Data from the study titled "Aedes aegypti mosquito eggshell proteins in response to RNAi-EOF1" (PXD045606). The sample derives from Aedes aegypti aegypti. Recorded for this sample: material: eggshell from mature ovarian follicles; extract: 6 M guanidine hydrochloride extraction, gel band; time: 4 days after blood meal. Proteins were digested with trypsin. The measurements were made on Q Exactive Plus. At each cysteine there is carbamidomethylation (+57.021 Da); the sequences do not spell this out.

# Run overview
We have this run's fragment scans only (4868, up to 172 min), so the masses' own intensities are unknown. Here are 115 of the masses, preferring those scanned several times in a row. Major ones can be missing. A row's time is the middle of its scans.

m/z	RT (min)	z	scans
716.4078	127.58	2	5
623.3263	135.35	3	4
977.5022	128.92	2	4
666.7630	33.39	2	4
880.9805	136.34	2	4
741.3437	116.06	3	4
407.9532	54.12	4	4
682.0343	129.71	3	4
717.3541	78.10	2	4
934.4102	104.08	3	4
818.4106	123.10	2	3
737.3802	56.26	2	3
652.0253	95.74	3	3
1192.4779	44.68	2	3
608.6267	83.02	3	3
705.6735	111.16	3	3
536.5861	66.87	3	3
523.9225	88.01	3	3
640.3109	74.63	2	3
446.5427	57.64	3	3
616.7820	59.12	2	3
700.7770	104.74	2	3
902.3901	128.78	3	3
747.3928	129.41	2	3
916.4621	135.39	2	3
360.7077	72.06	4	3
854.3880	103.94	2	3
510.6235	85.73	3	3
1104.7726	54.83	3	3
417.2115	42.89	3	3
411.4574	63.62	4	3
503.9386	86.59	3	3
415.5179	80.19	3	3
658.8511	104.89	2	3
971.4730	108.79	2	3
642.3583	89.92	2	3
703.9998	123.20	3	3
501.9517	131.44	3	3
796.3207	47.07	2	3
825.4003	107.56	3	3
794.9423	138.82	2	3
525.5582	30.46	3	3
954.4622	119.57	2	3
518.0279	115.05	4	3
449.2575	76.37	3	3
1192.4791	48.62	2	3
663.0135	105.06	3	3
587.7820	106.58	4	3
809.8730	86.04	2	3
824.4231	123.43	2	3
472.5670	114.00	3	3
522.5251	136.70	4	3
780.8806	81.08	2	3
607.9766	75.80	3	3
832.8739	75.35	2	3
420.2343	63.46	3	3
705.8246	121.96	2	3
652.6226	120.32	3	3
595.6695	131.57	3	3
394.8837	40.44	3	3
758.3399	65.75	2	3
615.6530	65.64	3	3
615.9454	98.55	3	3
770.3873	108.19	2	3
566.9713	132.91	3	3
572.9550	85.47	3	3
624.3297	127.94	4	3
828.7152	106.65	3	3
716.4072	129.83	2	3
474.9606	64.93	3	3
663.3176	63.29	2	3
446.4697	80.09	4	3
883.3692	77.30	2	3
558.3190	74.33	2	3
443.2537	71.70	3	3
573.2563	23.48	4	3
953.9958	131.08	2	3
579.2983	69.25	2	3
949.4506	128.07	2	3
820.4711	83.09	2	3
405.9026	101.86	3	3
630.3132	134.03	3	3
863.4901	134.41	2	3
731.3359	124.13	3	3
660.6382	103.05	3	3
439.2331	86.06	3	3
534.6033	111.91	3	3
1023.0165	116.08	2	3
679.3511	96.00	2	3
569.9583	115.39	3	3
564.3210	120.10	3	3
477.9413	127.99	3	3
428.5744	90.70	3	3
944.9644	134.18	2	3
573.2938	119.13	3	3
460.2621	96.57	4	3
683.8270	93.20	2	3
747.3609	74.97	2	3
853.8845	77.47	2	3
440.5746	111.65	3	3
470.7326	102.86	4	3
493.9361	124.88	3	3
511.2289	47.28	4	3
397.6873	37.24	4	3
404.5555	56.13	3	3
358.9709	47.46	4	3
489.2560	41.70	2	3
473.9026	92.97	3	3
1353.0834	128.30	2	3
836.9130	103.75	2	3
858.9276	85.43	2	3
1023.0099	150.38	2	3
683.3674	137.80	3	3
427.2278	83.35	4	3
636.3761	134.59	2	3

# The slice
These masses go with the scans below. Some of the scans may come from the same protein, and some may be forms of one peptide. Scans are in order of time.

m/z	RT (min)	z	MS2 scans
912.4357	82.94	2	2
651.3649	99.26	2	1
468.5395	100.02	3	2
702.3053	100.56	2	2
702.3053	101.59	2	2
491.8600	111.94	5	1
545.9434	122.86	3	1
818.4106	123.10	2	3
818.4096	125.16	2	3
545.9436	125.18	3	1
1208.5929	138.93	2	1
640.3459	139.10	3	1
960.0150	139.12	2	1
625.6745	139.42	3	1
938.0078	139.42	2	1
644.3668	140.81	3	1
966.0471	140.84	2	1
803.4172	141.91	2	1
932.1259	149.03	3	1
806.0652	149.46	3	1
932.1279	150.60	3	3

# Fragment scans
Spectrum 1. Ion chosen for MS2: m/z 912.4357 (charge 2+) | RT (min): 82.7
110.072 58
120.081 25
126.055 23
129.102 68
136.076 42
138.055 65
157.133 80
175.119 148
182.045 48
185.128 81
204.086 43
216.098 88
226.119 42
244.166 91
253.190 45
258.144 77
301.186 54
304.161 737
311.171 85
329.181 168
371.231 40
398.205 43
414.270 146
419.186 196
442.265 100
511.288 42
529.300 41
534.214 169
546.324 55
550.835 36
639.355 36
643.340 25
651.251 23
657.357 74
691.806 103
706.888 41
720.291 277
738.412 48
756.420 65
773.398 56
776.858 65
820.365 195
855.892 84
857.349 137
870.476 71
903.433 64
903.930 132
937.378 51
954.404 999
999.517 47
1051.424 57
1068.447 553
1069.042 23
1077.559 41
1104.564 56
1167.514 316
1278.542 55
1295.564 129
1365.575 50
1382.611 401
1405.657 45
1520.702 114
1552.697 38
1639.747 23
Peptide call: LASGLSQVNPHWDDER
Match confidence: firm
Matched peaks:
110.07,imm. H
157.13,a2
175.12,y1
185.13,b2
216.10,int. SQ
244.17,a3
258.14,int. SGL
301.19,a4
304.16,y2
311.17,b4-H2O
329.18,b4
414.27,a5
419.19,y3
442.27,b5
511.29,b6-H2O
529.30,b6
534.21,y4
651.25,int. PHWDD
657.36,b7
691.81,y11++
720.29,y5
738.41,b8-H2O
756.42,b8
776.86,y13++
820.37,y14++
855.89,y15++
857.35,y6
870.48,b9
903.43,prec-H2O++
903.93,prec-NH3++
937.38,y7-NH3
954.40,y7
1051.42,y8-NH3
1068.45,y8
1104.56,b11
1167.51,y9
1278.54,y10-NH3
1295.56,y10
1365.58,y11-NH3
1382.61,y11
1520.70,b14
1552.70,y13
1639.75,y14

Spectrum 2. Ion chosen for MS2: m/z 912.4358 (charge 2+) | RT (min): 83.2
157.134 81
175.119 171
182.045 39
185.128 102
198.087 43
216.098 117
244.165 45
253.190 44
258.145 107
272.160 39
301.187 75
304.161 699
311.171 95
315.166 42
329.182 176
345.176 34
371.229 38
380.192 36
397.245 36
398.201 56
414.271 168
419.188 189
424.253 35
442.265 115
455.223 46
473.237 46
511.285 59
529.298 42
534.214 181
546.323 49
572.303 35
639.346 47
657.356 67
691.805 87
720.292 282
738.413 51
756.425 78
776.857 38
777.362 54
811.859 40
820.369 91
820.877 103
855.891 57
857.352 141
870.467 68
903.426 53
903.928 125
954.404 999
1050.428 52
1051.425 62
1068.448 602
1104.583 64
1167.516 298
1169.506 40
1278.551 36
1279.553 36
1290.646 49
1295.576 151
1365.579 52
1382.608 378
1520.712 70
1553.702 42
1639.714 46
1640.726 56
The same precursor as scan 1. Shared peaks include that scan's y8, y9, y10, y11, y11++, y13++, y14++ and y15++.
Peptide call: LASGLSQVNPHWDDER
Match confidence: firm
Matched peaks:
157.13,a2
175.12,y1
185.13,b2
198.09,int. SQ-H2O
216.10,int. SQ
244.17,a3
258.15,int. SGL
272.16,b3
301.19,a4
304.16,y2
311.17,b4-H2O
315.17,int. SQV
329.18,b4
345.18,int. SGLS
414.27,a5
419.19,y3
424.25,b5-H2O
442.27,b5
511.29,b6-H2O
529.30,b6
534.21,y4
639.35,b7-H2O
657.36,b7
691.81,y11++
720.29,y5
738.41,b8-H2O
756.43,b8
776.86,y13++
777.36,y13++ isotope
811.86,y14-NH3++
820.37,y14++
820.88,y14++ isotope
855.89,y15++
857.35,y6
870.47,b9
903.43,prec-H2O++
903.93,prec-NH3++
954.40,y7
1050.43,y8-H2O
1051.43,y8-NH3
1068.45,y8
1104.58,b11
1167.52,y9
1278.55,y10-NH3
1279.55,y10-NH3 isotope
1290.65,b12
1295.58,y10
1365.58,y11-NH3
1382.61,y11
1520.71,b14

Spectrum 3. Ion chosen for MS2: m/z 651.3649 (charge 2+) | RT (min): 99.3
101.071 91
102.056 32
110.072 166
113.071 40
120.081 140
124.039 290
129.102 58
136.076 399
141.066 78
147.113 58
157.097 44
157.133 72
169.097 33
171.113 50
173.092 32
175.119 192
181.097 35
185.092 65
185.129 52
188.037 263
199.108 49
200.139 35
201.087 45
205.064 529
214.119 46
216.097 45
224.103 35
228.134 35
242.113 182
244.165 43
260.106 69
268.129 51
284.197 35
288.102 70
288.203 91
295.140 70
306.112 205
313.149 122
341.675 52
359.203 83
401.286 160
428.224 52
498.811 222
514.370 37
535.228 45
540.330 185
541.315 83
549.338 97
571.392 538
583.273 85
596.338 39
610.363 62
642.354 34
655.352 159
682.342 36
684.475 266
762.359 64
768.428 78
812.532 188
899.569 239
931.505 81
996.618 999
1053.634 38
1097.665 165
Peptide call: GM(ox)TPSQIGIILR
Match confidence: firm
Matched peaks:
101.07,imm. Q
141.07,b2-CH4SO
157.10,int. PS-CO
171.11,int. IG
175.12,y1
181.10,int. TP-H2O
185.09,int. PS
199.11,int. TP
205.06,b2
216.10,int. SQ
242.11,b3-CH4SO
284.20,int. IGI
288.10,b3-H2O
288.20,y2
295.14,int. PSQ-H2O
306.11,b3
313.15,int. PSQ
401.29,y3
498.81,y9++
514.37,y4
540.33,y10-H2O++
549.34,y10++
571.39,y5
596.34,int. PSQIGI
642.35,prec-H2O++
684.48,y6
812.53,y7
899.57,y8
996.62,y9
1097.67,y10

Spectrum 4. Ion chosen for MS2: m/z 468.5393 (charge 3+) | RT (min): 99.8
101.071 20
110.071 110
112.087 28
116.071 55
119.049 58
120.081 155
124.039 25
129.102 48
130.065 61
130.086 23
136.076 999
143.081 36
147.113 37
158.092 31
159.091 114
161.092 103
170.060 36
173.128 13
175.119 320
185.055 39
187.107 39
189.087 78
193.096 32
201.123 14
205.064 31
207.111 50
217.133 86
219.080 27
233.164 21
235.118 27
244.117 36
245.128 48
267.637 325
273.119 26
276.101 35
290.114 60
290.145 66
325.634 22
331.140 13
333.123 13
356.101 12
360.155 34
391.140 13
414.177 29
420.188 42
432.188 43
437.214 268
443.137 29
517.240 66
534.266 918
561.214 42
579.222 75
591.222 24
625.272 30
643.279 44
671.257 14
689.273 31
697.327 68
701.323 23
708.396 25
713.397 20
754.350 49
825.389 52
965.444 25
Peptide call: TSWGM(ox)AGYPFDR
Match confidence: firm
Matched peaks:
112.09,imm. R-NH3
120.08,imm. F
136.08,imm. Y
158.09,y1-NH3
159.09,imm. W
161.09,a2
175.12,y1
189.09,b2
205.06,int. GM(ox)
217.13,int. PF-CO
219.08,int. M(ox)A
245.13,int. PF
267.64,y4++
273.12,y2-NH3
276.10,int. GM(ox)A
290.15,y2
331.14,int. SWG
333.12,int. GM(ox)AG
360.16,int. PFD
391.14,int. WGM(ox)
414.18,b4-H2O
420.19,y3-NH3
432.19,b4
437.21,y3
517.24,y4-NH3
534.27,y4
561.21,b5-H2O
579.22,b5
643.28,b7-CH4SO
689.27,b7-H2O
697.33,y5
754.35,y6
825.39,y7
965.44,y9-CH4SO

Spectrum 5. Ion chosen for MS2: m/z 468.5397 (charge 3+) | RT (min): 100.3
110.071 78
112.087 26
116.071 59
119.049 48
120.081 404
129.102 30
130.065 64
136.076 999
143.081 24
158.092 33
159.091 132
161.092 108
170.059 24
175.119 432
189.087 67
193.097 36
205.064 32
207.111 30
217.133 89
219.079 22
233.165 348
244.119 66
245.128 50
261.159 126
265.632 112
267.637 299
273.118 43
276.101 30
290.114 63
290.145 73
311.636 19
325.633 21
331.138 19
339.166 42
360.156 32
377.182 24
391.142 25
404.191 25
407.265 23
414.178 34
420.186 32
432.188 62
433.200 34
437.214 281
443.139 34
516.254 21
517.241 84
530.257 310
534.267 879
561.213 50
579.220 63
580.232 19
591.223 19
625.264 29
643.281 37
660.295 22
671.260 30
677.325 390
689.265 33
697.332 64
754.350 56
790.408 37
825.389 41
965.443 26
The same precursor as scan 4. Recurring here: scan 4's y1, y2, y3, y4, y4++, y5, y6 and y7.
Peptide call: TSWGM(ox)AGYPFDR
Match confidence: firm
Matched peaks:
112.09,imm. R-NH3
120.08,imm. F
136.08,imm. Y
158.09,y1-NH3
159.09,imm. W
161.09,a2
175.12,y1
189.09,b2
205.06,int. GM(ox)
217.13,int. PF-CO
219.08,int. M(ox)A
245.13,int. PF
267.64,y4++
273.12,y2-NH3
276.10,int. GM(ox)A
290.15,y2
331.14,int. SWG
360.16,int. PFD
391.14,int. WGM(ox)
404.19,y7-H2O++
414.18,b4-H2O
420.19,y3-NH3
432.19,b4
437.21,y3
516.25,y4-H2O
517.24,y4-NH3
534.27,y4
561.21,b5-H2O
579.22,b5
643.28,b7-CH4SO
689.27,b7-H2O
697.33,y5
754.35,y6
825.39,y7
965.44,y9-CH4SO

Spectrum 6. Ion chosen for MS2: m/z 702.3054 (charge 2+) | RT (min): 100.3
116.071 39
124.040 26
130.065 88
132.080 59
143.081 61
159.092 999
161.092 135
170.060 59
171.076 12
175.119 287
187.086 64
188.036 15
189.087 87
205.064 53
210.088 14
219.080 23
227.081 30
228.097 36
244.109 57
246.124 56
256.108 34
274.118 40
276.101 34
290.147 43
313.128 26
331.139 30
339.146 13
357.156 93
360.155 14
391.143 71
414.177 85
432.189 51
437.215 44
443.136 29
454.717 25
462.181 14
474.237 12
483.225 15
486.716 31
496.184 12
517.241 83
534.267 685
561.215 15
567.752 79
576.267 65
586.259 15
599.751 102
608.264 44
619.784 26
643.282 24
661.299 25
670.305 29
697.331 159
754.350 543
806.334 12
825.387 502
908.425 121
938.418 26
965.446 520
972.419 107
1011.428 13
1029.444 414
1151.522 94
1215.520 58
The same neutral mass as scan 4, in a different charge state. Shared peaks include scan 4's b4, y1, y2, y3, y4, y5, y6 and y7.
Peptide call: TSWGM(ox)AGYPFDR
Match confidence: firm
Matched peaks:
159.09,imm. W
161.09,a2
171.08,b2-H2O
175.12,y1
189.09,b2
205.06,int. GM(ox)
219.08,int. M(ox)A
244.11,int. WG
246.12,int. SW-CO
256.11,int. SW-H2O
274.12,int. SW
276.10,int. GM(ox)A
290.15,y2
313.13,int. SWG-H2O
331.14,int. SWG
357.16,b3-H2O
360.16,int. PFD
391.14,int. WGM(ox)
414.18,b4-H2O
432.19,b4
437.22,y3
454.72,y8-CH4SO++
462.18,int. WGM(ox)A
486.72,y8++
517.24,y4-NH3
534.27,y4
561.22,b5-H2O
576.27,y10-CH4SO++
586.26,b6-CH4SO
599.75,y10-NH3++
608.26,y10++
643.28,b7-CH4SO
670.31,prec-CH4SO++
697.33,y5
754.35,y6
825.39,y7
908.43,y8-CH4SO
965.45,y9-CH4SO
972.42,y8
1011.43,y9-H2O
1029.44,y9
1151.52,y10-CH4SO
1215.52,y10

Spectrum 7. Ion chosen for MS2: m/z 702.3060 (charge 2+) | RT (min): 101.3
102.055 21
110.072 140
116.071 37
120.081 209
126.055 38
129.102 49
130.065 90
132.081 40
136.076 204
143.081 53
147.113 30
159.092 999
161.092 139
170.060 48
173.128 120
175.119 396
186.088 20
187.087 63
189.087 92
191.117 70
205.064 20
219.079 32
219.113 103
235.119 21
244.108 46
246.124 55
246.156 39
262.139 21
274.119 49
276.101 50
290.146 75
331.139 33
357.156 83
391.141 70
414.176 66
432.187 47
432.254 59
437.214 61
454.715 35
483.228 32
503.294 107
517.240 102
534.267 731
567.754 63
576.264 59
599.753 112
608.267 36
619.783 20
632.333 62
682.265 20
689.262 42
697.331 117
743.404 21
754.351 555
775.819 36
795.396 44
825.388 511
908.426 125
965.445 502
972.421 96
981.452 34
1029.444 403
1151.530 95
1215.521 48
The same neutral mass as scan 5, in a different charge state. Shared peaks include that scan's b4, y1, y2, y3, y4, y5, y6 and y7.
Peptide call: TSWGM(ox)AGYPFDR
Match confidence: firm
Matched peaks:
120.08,imm. F
136.08,imm. Y
159.09,imm. W
161.09,a2
175.12,y1
189.09,b2
205.06,int. GM(ox)
219.08,int. M(ox)A
244.11,int. WG
246.12,int. SW-CO
274.12,int. SW
276.10,int. GM(ox)A
290.15,y2
331.14,int. SWG
357.16,b3-H2O
391.14,int. WGM(ox)
414.18,b4-H2O
432.19,b4
437.21,y3
517.24,y4-NH3
534.27,y4
576.26,y10-CH4SO++
599.75,y10-NH3++
608.27,y10++
697.33,y5
754.35,y6
825.39,y7
908.43,y8-CH4SO
965.45,y9-CH4SO
972.42,y8
1029.44,y9
1151.53,y10-CH4SO
1215.52,y10

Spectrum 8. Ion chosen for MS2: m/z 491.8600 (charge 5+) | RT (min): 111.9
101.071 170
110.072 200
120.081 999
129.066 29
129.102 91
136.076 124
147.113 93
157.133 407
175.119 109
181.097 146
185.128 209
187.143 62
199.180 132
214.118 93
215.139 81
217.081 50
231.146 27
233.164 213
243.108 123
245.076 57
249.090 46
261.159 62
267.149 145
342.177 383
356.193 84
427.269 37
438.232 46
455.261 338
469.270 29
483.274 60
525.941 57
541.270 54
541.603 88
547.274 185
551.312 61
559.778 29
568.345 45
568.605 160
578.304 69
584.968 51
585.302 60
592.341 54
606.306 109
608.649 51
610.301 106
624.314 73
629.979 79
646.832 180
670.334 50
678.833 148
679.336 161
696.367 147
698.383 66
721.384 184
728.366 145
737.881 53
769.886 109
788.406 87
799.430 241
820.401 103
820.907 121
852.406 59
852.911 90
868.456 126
Peptide call: VNQLLALTM(ox)VHTLFM(ox)REHNR
Match confidence: firm
Matched peaks:
101.07,imm. Q
110.07,imm. H
120.08,imm. F
157.13,int. LA-CO
175.12,y1
185.13,int. LA
187.14,int. LT-CO
214.12,b2
215.14,int. LT
233.16,int. LF-CO
243.11,int. NQ
249.09,int. TM(ox)
261.16,int. LF
342.18,b3
356.19,int. NQL
427.27,a4
438.23,b4-NH3
455.26,b4
551.31,b5-NH3
559.78,y8++
568.35,b5
568.61,y13+++
578.30,y9-CH4SO++
606.31,y14+++
610.30,y9++
629.98,y15+++
646.83,y10-CH4SO++
678.83,y10++
679.34,y10++ isotope
696.37,y11-CH4SO++
728.37,y11++
852.41,y13++
852.91,y13++ isotope

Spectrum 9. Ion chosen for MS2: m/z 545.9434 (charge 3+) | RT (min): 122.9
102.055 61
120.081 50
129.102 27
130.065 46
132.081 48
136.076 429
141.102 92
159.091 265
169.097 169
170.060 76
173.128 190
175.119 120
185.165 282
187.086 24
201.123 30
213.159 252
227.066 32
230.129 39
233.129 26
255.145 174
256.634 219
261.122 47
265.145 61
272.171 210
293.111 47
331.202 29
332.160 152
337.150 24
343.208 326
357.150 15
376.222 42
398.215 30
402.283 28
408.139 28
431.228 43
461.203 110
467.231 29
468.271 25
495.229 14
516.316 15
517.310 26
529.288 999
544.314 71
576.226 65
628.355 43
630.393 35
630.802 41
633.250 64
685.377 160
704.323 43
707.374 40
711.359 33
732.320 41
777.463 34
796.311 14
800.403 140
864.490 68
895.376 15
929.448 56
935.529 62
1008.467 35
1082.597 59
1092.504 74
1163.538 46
Peptide call: VLYPAYEDGVWAPR
Match confidence: firm
Matched peaks:
102.06,imm. E
136.08,imm. Y
141.10,int. PA-CO
159.09,imm. W
169.10,int. PA
175.12,y1
185.17,a2
213.16,b2
233.13,int. YP-CO
255.15,y2-NH3
256.63,y4-NH3++
261.12,int. YP
265.15,y4++
272.17,y2
293.11,int. YE
332.16,int. YPA
343.21,y3
376.22,b3
408.14,int. YED
461.20,int. PAYE
516.32,a5
529.29,y4
544.31,b5
576.23,int. PAYED
628.36,y5
630.80,y11++
633.25,int. PAYEDG
685.38,y6
707.37,b6
800.40,y7
929.45,y8
1008.47,b9
1092.50,y9
1163.54,y10

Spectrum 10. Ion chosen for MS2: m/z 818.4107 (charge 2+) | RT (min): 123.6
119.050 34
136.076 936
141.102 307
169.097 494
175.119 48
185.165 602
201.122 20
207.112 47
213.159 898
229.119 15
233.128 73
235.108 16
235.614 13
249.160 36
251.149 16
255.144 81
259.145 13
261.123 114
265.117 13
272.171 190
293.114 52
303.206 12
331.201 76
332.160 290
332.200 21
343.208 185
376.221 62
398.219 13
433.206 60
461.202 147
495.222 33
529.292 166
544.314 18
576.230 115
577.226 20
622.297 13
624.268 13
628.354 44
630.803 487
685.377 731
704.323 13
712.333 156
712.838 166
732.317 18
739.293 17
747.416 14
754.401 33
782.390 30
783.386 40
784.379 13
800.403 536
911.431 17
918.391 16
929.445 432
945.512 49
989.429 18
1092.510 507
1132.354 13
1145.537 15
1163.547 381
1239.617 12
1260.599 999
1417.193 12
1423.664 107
The same neutral mass as scan 9, at another charge. Recurring here: that scan's y4, y5, y6, y7, y8, y9, y10 and y11++.
Peptide call: VLYPAYEDGVWAPR
Match confidence: firm
Matched peaks:
136.08,imm. Y
141.10,int. PA-CO
169.10,int. PA
175.12,y1
185.17,a2
207.11,int. AY-CO
213.16,b2
233.13,int. YP-CO
235.11,int. AY
255.14,y2-NH3
261.12,int. YP
265.12,int. YE-CO
272.17,y2
293.11,int. YE
332.16,int. YPA
343.21,y3
376.22,b3
461.20,int. PAYE
495.22,int. YPAY
529.29,y4
544.31,b5
576.23,int. PAYED
628.35,y5
630.80,y11++
685.38,y6
712.33,y12++
712.84,y12++ isotope
782.39,y7-H2O
800.40,y7
911.43,y8-H2O
929.45,y8
1092.51,y9
1145.54,y10-H2O
1163.55,y10
1260.60,y11
1423.66,y12

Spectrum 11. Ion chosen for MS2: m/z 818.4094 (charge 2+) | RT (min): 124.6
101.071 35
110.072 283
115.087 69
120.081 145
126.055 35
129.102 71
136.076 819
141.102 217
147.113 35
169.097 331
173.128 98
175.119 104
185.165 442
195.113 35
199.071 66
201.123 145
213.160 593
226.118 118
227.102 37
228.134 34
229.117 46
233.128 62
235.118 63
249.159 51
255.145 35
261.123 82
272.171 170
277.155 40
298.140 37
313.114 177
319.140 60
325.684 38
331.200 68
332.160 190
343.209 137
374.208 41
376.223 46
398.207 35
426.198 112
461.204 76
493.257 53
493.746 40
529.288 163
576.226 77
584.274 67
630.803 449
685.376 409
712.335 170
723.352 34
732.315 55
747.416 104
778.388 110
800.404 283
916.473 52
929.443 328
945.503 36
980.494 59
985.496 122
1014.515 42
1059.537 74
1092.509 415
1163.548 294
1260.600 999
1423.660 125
Same precursor as scan 10. Recurring here: that scan's y7, y8, y9, y10, y11, y11++, y12 and y12++.
Peptide call: VLYPAYEDGVWAPR
Match confidence: firm
Matched peaks:
136.08,imm. Y
141.10,int. PA-CO
169.10,int. PA
175.12,y1
185.17,a2
213.16,b2
233.13,int. YP-CO
249.16,int. LY-CO
255.15,y2-NH3
261.12,int. YP
272.17,y2
277.16,int. LY
332.16,int. YPA
343.21,y3
374.21,int. LYP
376.22,b3
461.20,int. PAYE
529.29,y4
576.23,int. PAYED
630.80,y11++
685.38,y6
712.34,y12++
800.40,y7
929.44,y8
1092.51,y9
1163.55,y10
1260.60,y11
1423.66,y12

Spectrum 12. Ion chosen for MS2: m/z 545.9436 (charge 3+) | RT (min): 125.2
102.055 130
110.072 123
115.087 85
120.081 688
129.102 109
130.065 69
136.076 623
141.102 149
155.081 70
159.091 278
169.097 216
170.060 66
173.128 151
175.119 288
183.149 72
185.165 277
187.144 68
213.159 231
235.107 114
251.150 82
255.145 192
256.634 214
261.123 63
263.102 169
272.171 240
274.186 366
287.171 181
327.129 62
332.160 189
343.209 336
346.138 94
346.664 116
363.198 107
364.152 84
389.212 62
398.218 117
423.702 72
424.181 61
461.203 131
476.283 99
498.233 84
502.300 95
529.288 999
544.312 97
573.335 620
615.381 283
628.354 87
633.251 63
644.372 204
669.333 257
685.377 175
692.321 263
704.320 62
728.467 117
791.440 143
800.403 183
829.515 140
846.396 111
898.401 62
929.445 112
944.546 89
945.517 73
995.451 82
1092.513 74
The same precursor as scan 9, but 2 min later. Shared peaks include scan 9's y2, y3, y4, y5, y6, y7, y8 and y9.
Peptide call: VLYPAYEDGVWAPR
Match confidence: firm
Matched peaks:
102.06,imm. E
136.08,imm. Y
159.09,imm. W
175.12,y1
185.17,a2
213.16,b2
255.15,y2-NH3
256.63,y4-NH3++
272.17,y2
332.16,int. YPA
343.21,y3
346.14,int. AYE-H2O
364.15,int. AYE
461.20,int. PAYE
529.29,y4
544.31,b5
628.35,y5
633.25,int. PAYEDG
685.38,y6
800.40,y7
929.45,y8
1092.51,y9

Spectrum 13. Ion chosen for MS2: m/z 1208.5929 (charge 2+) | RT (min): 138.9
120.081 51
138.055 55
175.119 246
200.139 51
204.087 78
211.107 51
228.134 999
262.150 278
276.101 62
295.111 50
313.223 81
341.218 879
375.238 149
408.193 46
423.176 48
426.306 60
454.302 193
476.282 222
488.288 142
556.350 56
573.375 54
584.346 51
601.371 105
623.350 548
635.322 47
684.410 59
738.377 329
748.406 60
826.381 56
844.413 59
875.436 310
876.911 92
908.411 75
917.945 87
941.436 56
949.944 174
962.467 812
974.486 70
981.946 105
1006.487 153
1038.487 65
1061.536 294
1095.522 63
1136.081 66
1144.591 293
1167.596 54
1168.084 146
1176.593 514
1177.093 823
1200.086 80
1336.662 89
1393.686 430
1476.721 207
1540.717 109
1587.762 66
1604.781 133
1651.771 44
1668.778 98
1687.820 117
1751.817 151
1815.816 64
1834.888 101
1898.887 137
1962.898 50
Peptide call: LNILFM(ox)QM(ox)GQFVSHDFTLSR
Match confidence: firm
Matched peaks:
120.08,imm. F
175.12,y1
200.14,a2
211.11,b2-NH3
228.13,b2
262.15,y2
276.10,int. M(ox)Q
295.11,int. FM(ox)
313.22,a3
341.22,b3
375.24,y3
408.19,int. LFM(ox)
426.31,a4
454.30,b4
476.28,y4
488.29,int. NILF
573.38,a5
584.35,b5-NH3
601.37,b5
623.35,y5
684.41,b6-CH4SO
738.38,y6
748.41,b6
826.38,y14-NH3++
875.44,y7
908.41,y15++
949.94,y16-CH4SO++
962.47,y8
981.95,y16++
1006.49,y17-CH4SO++
1038.49,y17++
1061.54,y9
1176.59,prec-CH4SO++
1177.09,prec-CH4SO++ isotope
1200.09,prec-NH3++
1336.66,y11
1393.69,y12
1476.72,y13-CH4SO
1540.72,y13
1604.78,y14-CH4SO
1668.78,y14
1751.82,y15-CH4SO
1815.82,y15
1898.89,y16-CH4SO
1962.90,y16

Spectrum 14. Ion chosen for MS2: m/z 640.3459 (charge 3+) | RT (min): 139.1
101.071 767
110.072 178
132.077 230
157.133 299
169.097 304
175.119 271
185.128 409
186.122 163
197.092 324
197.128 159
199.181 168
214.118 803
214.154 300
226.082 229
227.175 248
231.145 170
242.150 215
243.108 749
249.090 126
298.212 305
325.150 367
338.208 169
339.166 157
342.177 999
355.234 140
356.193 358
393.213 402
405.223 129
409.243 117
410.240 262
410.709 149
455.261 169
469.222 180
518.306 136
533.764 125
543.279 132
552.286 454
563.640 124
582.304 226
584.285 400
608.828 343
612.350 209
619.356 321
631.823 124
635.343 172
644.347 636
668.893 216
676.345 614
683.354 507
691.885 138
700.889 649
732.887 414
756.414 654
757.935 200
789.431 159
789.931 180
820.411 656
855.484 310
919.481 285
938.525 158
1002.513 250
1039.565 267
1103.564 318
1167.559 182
Relative to scan 8, the neutral mass is about 536.25 Da lighter. The peaks in common include scan 8's b2, b3, b4 and y1. Moved by the same mass, divided by the ion's charge: that scan's y10++ to 410.71 (y6++ here), y13++ to 584.29 (y9++ here).
Peptide call: VNQLLALTM(ox)VHTLFM(ox)R
Match confidence: firm
Matched peaks:
101.07,imm. Q
110.07,imm. H
175.12,y1
186.12,a2
197.09,b2-NH3
214.12,b2
298.21,int. LLA
325.15,b3-NH3
342.18,b3
355.23,int. QLL
356.19,int. NQL
405.22,y3-CH4SO
410.71,y6++
455.26,b4
469.22,y3
518.31,y4-CH4SO
533.76,y8++
552.29,y9-CH4SO++
582.30,y4
584.29,y9++
619.36,y5-CH4SO
631.82,y10-H2O++
644.35,y11-CH4SO++
676.35,y11++
683.35,y5
700.89,y12-CH4SO++
732.89,y12++
756.41,y6-CH4SO
789.43,y13++
789.93,y13++ isotope
820.41,y6
855.48,y7-CH4SO
919.48,y7
1002.51,y8-CH4SO
1103.56,y9-CH4SO
1167.56,y9

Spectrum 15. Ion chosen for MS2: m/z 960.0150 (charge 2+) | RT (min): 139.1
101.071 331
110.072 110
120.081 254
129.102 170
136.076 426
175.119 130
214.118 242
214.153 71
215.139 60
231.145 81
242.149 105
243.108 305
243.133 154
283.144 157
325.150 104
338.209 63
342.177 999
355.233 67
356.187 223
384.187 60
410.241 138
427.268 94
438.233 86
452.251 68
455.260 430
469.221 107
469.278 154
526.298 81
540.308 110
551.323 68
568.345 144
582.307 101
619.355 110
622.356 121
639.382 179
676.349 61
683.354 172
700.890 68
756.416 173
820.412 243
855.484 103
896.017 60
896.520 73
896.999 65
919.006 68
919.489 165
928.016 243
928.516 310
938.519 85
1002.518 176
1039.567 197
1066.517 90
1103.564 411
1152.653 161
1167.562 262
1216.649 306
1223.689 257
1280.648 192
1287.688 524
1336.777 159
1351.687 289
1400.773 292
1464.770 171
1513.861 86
Same neutral mass as scan 14, at another charge and at about the same time. The peaks in common include that scan's y1, y3, y4, y5, y6, y7, y9 and y11++.
Peptide call: VNQLLALTM(ox)VHTLFM(ox)R
Match confidence: firm
Matched peaks:
101.07,imm. Q
110.07,imm. H
120.08,imm. F
175.12,y1
214.12,b2
214.15,int. QL-CO
215.14,int. LT
242.15,int. QL
243.11,int. NQ
325.15,b3-NH3
342.18,b3
355.23,int. QLL
427.27,a4
438.23,b4-NH3
455.26,b4
469.22,y3
469.28,int. NQLL
551.32,b5-NH3
568.35,b5
582.31,y4
619.36,y5-CH4SO
622.36,b6-NH3
639.38,b6
676.35,y11++
683.35,y5
756.42,y6-CH4SO
820.41,y6
855.48,y7-CH4SO
919.49,y7
928.02,prec-CH4SO++
928.52,prec-CH4SO++ isotope
1002.52,y8-CH4SO
1066.52,y8
1103.56,y9-CH4SO
1167.56,y9
1216.65,y10-CH4SO
1280.65,y10
1287.69,y11-CH4SO
1351.69,y11
1400.77,y12-CH4SO
1464.77,y12
1513.86,y13-CH4SO

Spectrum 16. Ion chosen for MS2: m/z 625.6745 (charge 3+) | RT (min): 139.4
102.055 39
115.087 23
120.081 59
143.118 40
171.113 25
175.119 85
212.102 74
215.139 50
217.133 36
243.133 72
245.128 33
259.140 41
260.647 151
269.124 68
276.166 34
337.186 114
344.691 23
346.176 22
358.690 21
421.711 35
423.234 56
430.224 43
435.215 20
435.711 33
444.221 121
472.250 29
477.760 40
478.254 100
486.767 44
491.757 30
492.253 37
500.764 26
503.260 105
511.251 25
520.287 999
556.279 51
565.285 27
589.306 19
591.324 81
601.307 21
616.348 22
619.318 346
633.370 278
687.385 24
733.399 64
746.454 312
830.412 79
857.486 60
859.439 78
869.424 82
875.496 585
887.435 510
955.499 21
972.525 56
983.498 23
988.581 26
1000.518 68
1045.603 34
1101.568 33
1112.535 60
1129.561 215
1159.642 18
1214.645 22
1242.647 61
Peptide call: LRDSFPNGIELLPFTR
Match confidence: firm
Matched peaks:
102.06,imm. E
120.08,imm. F
143.12,int. GI-CO
171.11,int. GI
175.12,y1
212.10,int. PN
215.14,int. IE-CO
217.13,int. FP-CO
243.13,int. IE
245.13,int. FP
259.14,y2-NH3
260.65,y4++
269.12,int. PNG
276.17,y2
346.18,int. PFT
358.69,b6++
423.23,y3
435.22,b8-H2O++
435.71,b8-NH3++
444.22,b8++
472.25,b4
491.76,b9-H2O++
492.25,b9-NH3++
500.76,b9++
503.26,y4-NH3
511.25,int. PNGIE
520.29,y4
556.28,b10-H2O++
565.29,b10++
591.32,a5
601.31,b5-H2O
616.35,y5-NH3
619.32,b5
633.37,y5
746.45,y6
830.41,b7
857.49,y7-H2O
859.44,a8
869.42,b8-H2O
875.50,y7
887.44,b8
972.53,a9
983.50,b9-NH3
988.58,y8
1000.52,b9
1045.60,y9
1101.57,a10
1112.54,b10-NH3
1129.56,b10
1159.64,y10
1214.65,a11
1242.65,b11

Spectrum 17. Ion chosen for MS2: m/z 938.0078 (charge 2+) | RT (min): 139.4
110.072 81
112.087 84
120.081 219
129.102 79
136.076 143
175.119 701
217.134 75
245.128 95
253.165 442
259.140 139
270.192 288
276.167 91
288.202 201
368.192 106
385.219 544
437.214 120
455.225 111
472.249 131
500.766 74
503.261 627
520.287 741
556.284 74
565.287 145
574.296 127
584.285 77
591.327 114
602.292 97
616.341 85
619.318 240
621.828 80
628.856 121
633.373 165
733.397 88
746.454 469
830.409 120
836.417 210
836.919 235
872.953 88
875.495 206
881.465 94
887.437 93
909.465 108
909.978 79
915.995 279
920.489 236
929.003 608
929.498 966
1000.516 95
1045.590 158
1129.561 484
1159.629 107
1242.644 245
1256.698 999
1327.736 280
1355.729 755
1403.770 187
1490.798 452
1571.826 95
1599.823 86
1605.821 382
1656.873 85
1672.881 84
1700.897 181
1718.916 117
Same neutral mass as scan 16, at another charge and at about the same time. The peaks in common include that scan's b10++, b11, y1, y2, y4, y5, y6 and y7.
Peptide call: LRDSFPNGIELLPFTR
Match confidence: firm
Matched peaks:
112.09,imm. R-NH3
120.08,imm. F
175.12,y1
217.13,int. FP-CO
245.13,int. FP
253.17,b2-NH3
259.14,y2-NH3
270.19,b2
276.17,y2
368.19,b3-NH3
385.22,b3
455.23,b4-NH3
472.25,b4
500.77,b9++
503.26,y4-NH3
520.29,y4
556.28,b10-H2O++
565.29,b10++
591.33,a5
602.29,b5-NH3
616.34,y5-NH3
619.32,b5
621.83,b11++
628.86,y11++
633.37,y5
746.45,y6
830.41,b7
872.95,y15-NH3++
875.50,y7
881.47,y15++
887.44,b8
929.00,prec-H2O++
929.50,prec-NH3++
1000.52,b9
1129.56,b10
1242.64,b11
1256.70,y11
1327.74,a12
1355.73,b12
1403.77,y12
1490.80,y13
1605.82,y14
1700.90,b15

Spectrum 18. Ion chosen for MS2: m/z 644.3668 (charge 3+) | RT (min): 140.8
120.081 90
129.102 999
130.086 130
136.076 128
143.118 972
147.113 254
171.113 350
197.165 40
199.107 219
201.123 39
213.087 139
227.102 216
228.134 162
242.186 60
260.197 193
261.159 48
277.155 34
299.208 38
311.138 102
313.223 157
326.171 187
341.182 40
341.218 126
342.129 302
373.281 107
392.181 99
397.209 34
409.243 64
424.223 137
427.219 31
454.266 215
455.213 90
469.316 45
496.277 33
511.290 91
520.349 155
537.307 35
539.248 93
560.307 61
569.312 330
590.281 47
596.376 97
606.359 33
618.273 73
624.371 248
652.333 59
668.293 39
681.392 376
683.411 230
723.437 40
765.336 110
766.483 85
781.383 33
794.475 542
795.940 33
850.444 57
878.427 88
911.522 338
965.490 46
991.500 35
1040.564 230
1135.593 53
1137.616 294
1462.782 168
Peptide call: AVGLKPDIPEDLYFLIK
Match confidence: firm
Matched peaks:
120.08,imm. F
129.10,y1-H2O
130.09,y1-NH3
136.08,imm. Y
143.12,a2
147.11,y1
171.11,b2
199.11,int. PE-CO
213.09,int. PD
227.10,int. PE
228.13,b3
242.19,y2-H2O
260.20,y2
261.16,int. FL
277.16,int. LY
299.21,int. GLK
311.14,int. YF
313.22,a4
326.17,int. PDI
341.18,int. KPD
341.22,b4
342.13,int. PED
373.28,y3
392.18,int. DLY
424.22,int. LYF
454.27,int. LKPD
455.21,int. DIPE
469.32,b5
520.35,y4
537.31,int. LYFL
539.25,int. DLYF
560.31,y9-H2O++
569.31,y9++
618.27,int. PEDLY
681.39,b7
683.41,y5
766.48,a8
794.48,b8
795.94,y13++
911.52,y7
1040.56,y8
1135.59,b11
1137.62,y9
1462.78,y12

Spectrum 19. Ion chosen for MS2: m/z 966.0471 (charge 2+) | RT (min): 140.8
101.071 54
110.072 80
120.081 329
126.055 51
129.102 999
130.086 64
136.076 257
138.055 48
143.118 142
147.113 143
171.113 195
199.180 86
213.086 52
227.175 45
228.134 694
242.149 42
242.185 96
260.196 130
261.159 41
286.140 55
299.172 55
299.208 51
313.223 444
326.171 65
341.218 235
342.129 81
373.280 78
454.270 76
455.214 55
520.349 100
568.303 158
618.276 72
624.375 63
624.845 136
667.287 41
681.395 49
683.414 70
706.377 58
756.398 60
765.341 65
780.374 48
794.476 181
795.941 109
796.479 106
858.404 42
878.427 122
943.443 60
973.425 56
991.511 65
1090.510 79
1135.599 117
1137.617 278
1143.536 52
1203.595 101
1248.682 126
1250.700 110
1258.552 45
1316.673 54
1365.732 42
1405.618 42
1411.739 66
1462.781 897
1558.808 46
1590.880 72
The same neutral mass as scan 18, in a different charge state and at about the same time. Recurring here: scan 18's y1, y2, y3, y4, y5, y9, y12 and y13++.
Peptide call: AVGLKPDIPEDLYFLIK
Match confidence: firm
Matched peaks:
120.08,imm. F
129.10,y1-H2O
130.09,y1-NH3
136.08,imm. Y
143.12,a2
147.11,y1
171.11,b2
213.09,int. PD
228.13,b3
242.19,y2-H2O
260.20,y2
261.16,int. FL
299.21,int. GLK
313.22,a4
326.17,int. PDI
341.22,b4
342.13,int. PED
373.28,y3
455.21,int. DIPE
520.35,y4
568.30,b11++
618.28,int. PEDLY
624.85,b12++
681.40,b7
683.41,y5
706.38,b13++
765.34,int. PEDLYF
794.48,b8
795.94,y13++
1135.60,b11
1137.62,y9
1248.68,b12
1250.70,y10
1365.73,y11
1411.74,b13
1462.78,y12
1558.81,b14
1590.88,y13
Apparently also in the isolation window: LIQGLFDGLDGQESYFK/2 at m/z 965.48, with b2 227.18, y7 858.40, y8 973.43, y10 1143.54, y11 1258.55, y12 1405.62

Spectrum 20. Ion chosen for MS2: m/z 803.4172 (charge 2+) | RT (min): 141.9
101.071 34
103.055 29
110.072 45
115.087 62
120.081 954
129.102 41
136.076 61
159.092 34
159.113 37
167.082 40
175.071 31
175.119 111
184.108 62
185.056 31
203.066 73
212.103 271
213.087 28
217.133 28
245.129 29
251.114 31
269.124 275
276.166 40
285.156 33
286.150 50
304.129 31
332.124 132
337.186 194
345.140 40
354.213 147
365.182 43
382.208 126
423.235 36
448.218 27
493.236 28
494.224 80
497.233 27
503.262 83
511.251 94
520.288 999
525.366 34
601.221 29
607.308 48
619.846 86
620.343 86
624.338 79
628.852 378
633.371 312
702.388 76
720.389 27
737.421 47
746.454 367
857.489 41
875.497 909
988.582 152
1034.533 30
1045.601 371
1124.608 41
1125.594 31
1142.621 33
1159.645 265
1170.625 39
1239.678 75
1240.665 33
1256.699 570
Compared with scan 17, this peptide measures about 269.18 Da lighter. Recurring here: that scan's y1, y2, y4, y5, y6, y7, y11 and y11++. Moved by the same mass: scan 17's b4 to 203.07 (b2 here).
Peptide call: DSFPNGIELLPFTR
Match confidence: firm
Matched peaks:
120.08,imm. F
175.07,a2
175.12,y1
184.11,int. PN-CO
185.06,b2-H2O
203.07,b2
212.10,int. PN
217.13,int. FP-CO
245.13,int. FP
269.12,int. PNG
276.17,y2
285.16,int. NGI
332.12,b3-H2O
382.21,int. PNGI
423.24,y3
503.26,y4-NH3
511.25,int. PNGIE
520.29,y4
601.22,b6-NH3
619.85,y11-H2O++
620.34,y11-NH3++
624.34,int. PNGIEL
628.85,y11++
633.37,y5
702.39,y12++
746.45,y6
857.49,y7-H2O
875.50,y7
988.58,y8
1045.60,y9
1142.62,y10-NH3
1159.65,y10
1239.68,y11-NH3
1256.70,y11

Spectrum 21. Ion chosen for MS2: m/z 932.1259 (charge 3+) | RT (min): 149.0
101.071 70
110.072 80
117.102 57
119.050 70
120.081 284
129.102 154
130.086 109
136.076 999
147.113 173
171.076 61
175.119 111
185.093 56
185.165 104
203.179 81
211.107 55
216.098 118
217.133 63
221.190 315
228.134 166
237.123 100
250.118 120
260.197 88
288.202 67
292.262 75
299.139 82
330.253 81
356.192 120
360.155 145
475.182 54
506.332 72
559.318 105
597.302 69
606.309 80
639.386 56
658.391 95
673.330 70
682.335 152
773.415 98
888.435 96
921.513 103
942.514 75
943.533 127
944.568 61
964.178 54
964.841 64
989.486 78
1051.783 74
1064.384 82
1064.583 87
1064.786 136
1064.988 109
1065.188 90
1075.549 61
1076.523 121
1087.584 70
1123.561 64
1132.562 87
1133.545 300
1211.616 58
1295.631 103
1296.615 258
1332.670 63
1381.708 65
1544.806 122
Peptide call: QADLVTHFLDASTVYGSTDDVAAELR
Match confidence: good
Matched peaks:
101.07,a1
110.07,imm. H
120.08,imm. F
136.08,imm. Y
175.12,y1
288.20,y2
559.32,y5
597.30,b11-H2O++
606.31,b11++
658.39,y6
773.42,y7
888.44,y8
989.49,y9
1076.52,y10
1123.56,b10-NH3
1133.55,y11
1211.62,b11
1296.62,y12

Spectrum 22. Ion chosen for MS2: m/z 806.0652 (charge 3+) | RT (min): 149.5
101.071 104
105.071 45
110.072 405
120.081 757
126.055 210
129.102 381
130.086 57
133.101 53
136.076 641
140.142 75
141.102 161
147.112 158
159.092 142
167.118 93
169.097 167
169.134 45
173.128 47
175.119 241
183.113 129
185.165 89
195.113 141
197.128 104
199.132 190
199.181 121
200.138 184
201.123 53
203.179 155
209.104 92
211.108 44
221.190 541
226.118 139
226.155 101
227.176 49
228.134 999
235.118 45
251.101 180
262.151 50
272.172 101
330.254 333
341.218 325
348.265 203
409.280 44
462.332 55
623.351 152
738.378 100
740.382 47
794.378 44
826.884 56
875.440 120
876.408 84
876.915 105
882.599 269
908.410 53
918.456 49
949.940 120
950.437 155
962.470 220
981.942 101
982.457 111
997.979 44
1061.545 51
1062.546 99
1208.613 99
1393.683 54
Same neutral mass as scan 13, at another charge, but 11 min later. The peaks in common include that scan's y5, y6, y7, y8, y9, y12, y15++ and y16++.
Peptide call: LNILFM(ox)QM(ox)GQFVSHDFTLSR
Match confidence: firm
Matched peaks:
101.07,imm. Q
110.07,imm. H
120.08,imm. F
175.12,y1
200.14,a2
211.11,b2-NH3
228.13,b2
262.15,y2
341.22,b3
623.35,y5
738.38,y6
875.44,y7
876.41,y15-CH4SO++
876.92,y15-CH4SO++ isotope
908.41,y15++
949.94,y16-CH4SO++
950.44,y16-CH4SO++ isotope
962.47,y8
981.94,y16++
1061.55,y9
1208.61,y10
1393.68,y12

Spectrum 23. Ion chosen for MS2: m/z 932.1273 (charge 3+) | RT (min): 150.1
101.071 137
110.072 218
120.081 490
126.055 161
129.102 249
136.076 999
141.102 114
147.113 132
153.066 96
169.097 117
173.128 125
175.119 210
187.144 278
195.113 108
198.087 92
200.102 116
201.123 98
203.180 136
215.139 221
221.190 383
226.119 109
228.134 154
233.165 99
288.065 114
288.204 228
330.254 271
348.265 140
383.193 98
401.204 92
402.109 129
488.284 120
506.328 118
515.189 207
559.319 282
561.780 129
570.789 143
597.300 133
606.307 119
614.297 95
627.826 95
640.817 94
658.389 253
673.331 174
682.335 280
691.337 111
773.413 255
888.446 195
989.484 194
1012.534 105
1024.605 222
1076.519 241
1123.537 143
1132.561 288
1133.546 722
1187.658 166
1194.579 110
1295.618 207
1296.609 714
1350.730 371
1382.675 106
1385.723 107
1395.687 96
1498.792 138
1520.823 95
Same precursor as scan 21. Shared peaks include scan 21's y5, y6, y7, y8, y9, y10, y11 and y12.
Peptide call: QADLVTHFLDASTVYGSTDDVAAELR
Match confidence: good
Matched peaks:
101.07,a1
110.07,imm. H
120.08,imm. F
136.08,imm. Y
173.13,int. VT-CO
175.12,y1
200.10,b2
201.12,int. VT
288.20,y2
383.19,b7++
488.28,y4
559.32,y5
561.78,b10-H2O++
570.79,b10++
597.30,b11-H2O++
606.31,b11++
640.82,b12-H2O++
658.39,y6
691.34,b13-H2O++
773.41,y7
888.45,y8
989.48,y9
1076.52,y10
1123.54,b10-NH3
1133.55,y11
1194.58,b11-NH3
1296.61,y12
1382.68,b13-NH3
1395.69,y13

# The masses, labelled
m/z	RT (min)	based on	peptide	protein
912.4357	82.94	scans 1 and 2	LASGLSQVNPHWDDER	Uncharacterized protein (A0A1S4F7G0)
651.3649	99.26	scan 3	GM(ox)TPSQIGIILR	Small ribosomal subunit protein uS15 (Q17F17)
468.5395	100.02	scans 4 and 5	TSWGM(ox)AGYPFDR	Uncharacterized protein (A0A1S4F7G0)
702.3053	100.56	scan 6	TSWGM(ox)AGYPFDR	Uncharacterized protein (A0A1S4F7G0)
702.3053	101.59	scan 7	TSWGM(ox)AGYPFDR	Uncharacterized protein (A0A1S4F7G0)
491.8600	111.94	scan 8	VNQLLALTM(ox)VHTLFM(ox)REHNR	Uncharacterized protein (A0A1S4F7G0)
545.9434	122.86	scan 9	VLYPAYEDGVWAPR	Uncharacterized protein (A0A1S4F7G0)
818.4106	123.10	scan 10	VLYPAYEDGVWAPR	Uncharacterized protein (A0A1S4F7G0)
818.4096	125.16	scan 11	VLYPAYEDGVWAPR	Uncharacterized protein (A0A1S4F7G0)
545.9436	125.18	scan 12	VLYPAYEDGVWAPR	Uncharacterized protein (A0A1S4F7G0)
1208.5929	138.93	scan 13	LNILFM(ox)QM(ox)GQFVSHDFTLSR	Uncharacterized protein (A0A1S4F7G0)
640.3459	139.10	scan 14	VNQLLALTM(ox)VHTLFM(ox)R	Uncharacterized protein (A0A1S4F7G0)
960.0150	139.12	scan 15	VNQLLALTM(ox)VHTLFM(ox)R	Uncharacterized protein (A0A1S4F7G0)
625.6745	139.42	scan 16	LRDSFPNGIELLPFTR	Uncharacterized protein (A0A1S4F7G0)
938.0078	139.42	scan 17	LRDSFPNGIELLPFTR	Uncharacterized protein (A0A1S4F7G0)
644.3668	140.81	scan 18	AVGLKPDIPEDLYFLIK	Small ribosomal subunit protein uS15 (Q17F17)
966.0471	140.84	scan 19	AVGLKPDIPEDLYFLIK	Small ribosomal subunit protein uS15 (Q17F17)
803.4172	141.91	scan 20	DSFPNGIELLPFTR	Uncharacterized protein (A0A1S4F7G0)
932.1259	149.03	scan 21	QADLVTHFLDASTVYGSTDDVAAELR	Uncharacterized protein (A0A1S4F7G0)
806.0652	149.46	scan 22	LNILFM(ox)QM(ox)GQFVSHDFTLSR	Uncharacterized protein (A0A1S4F7G0)
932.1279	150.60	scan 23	QADLVTHFLDASTVYGSTDDVAAELR	Uncharacterized protein (A0A1S4F7G0)

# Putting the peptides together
- Scans 1, 2, 4, 5, 6, 7, 8, 9, 10, 11, 12, 13, 14, 15, 16, 17, 20, 21, 22 and 23: 9 peptides of Uncharacterized protein (5564679, A0A1S4F7G0). These scans cover residues 235-260, 290-309, 379-404, 411-426 and 446-481 of its 788 residues.
- Scans 3, 18 and 19: 2 peptides of Small ribosomal subunit protein uS15 (AaeL_AAEL003582, Q17F17). These scans cover residues 44-55 and 77-93 of its 151 residues.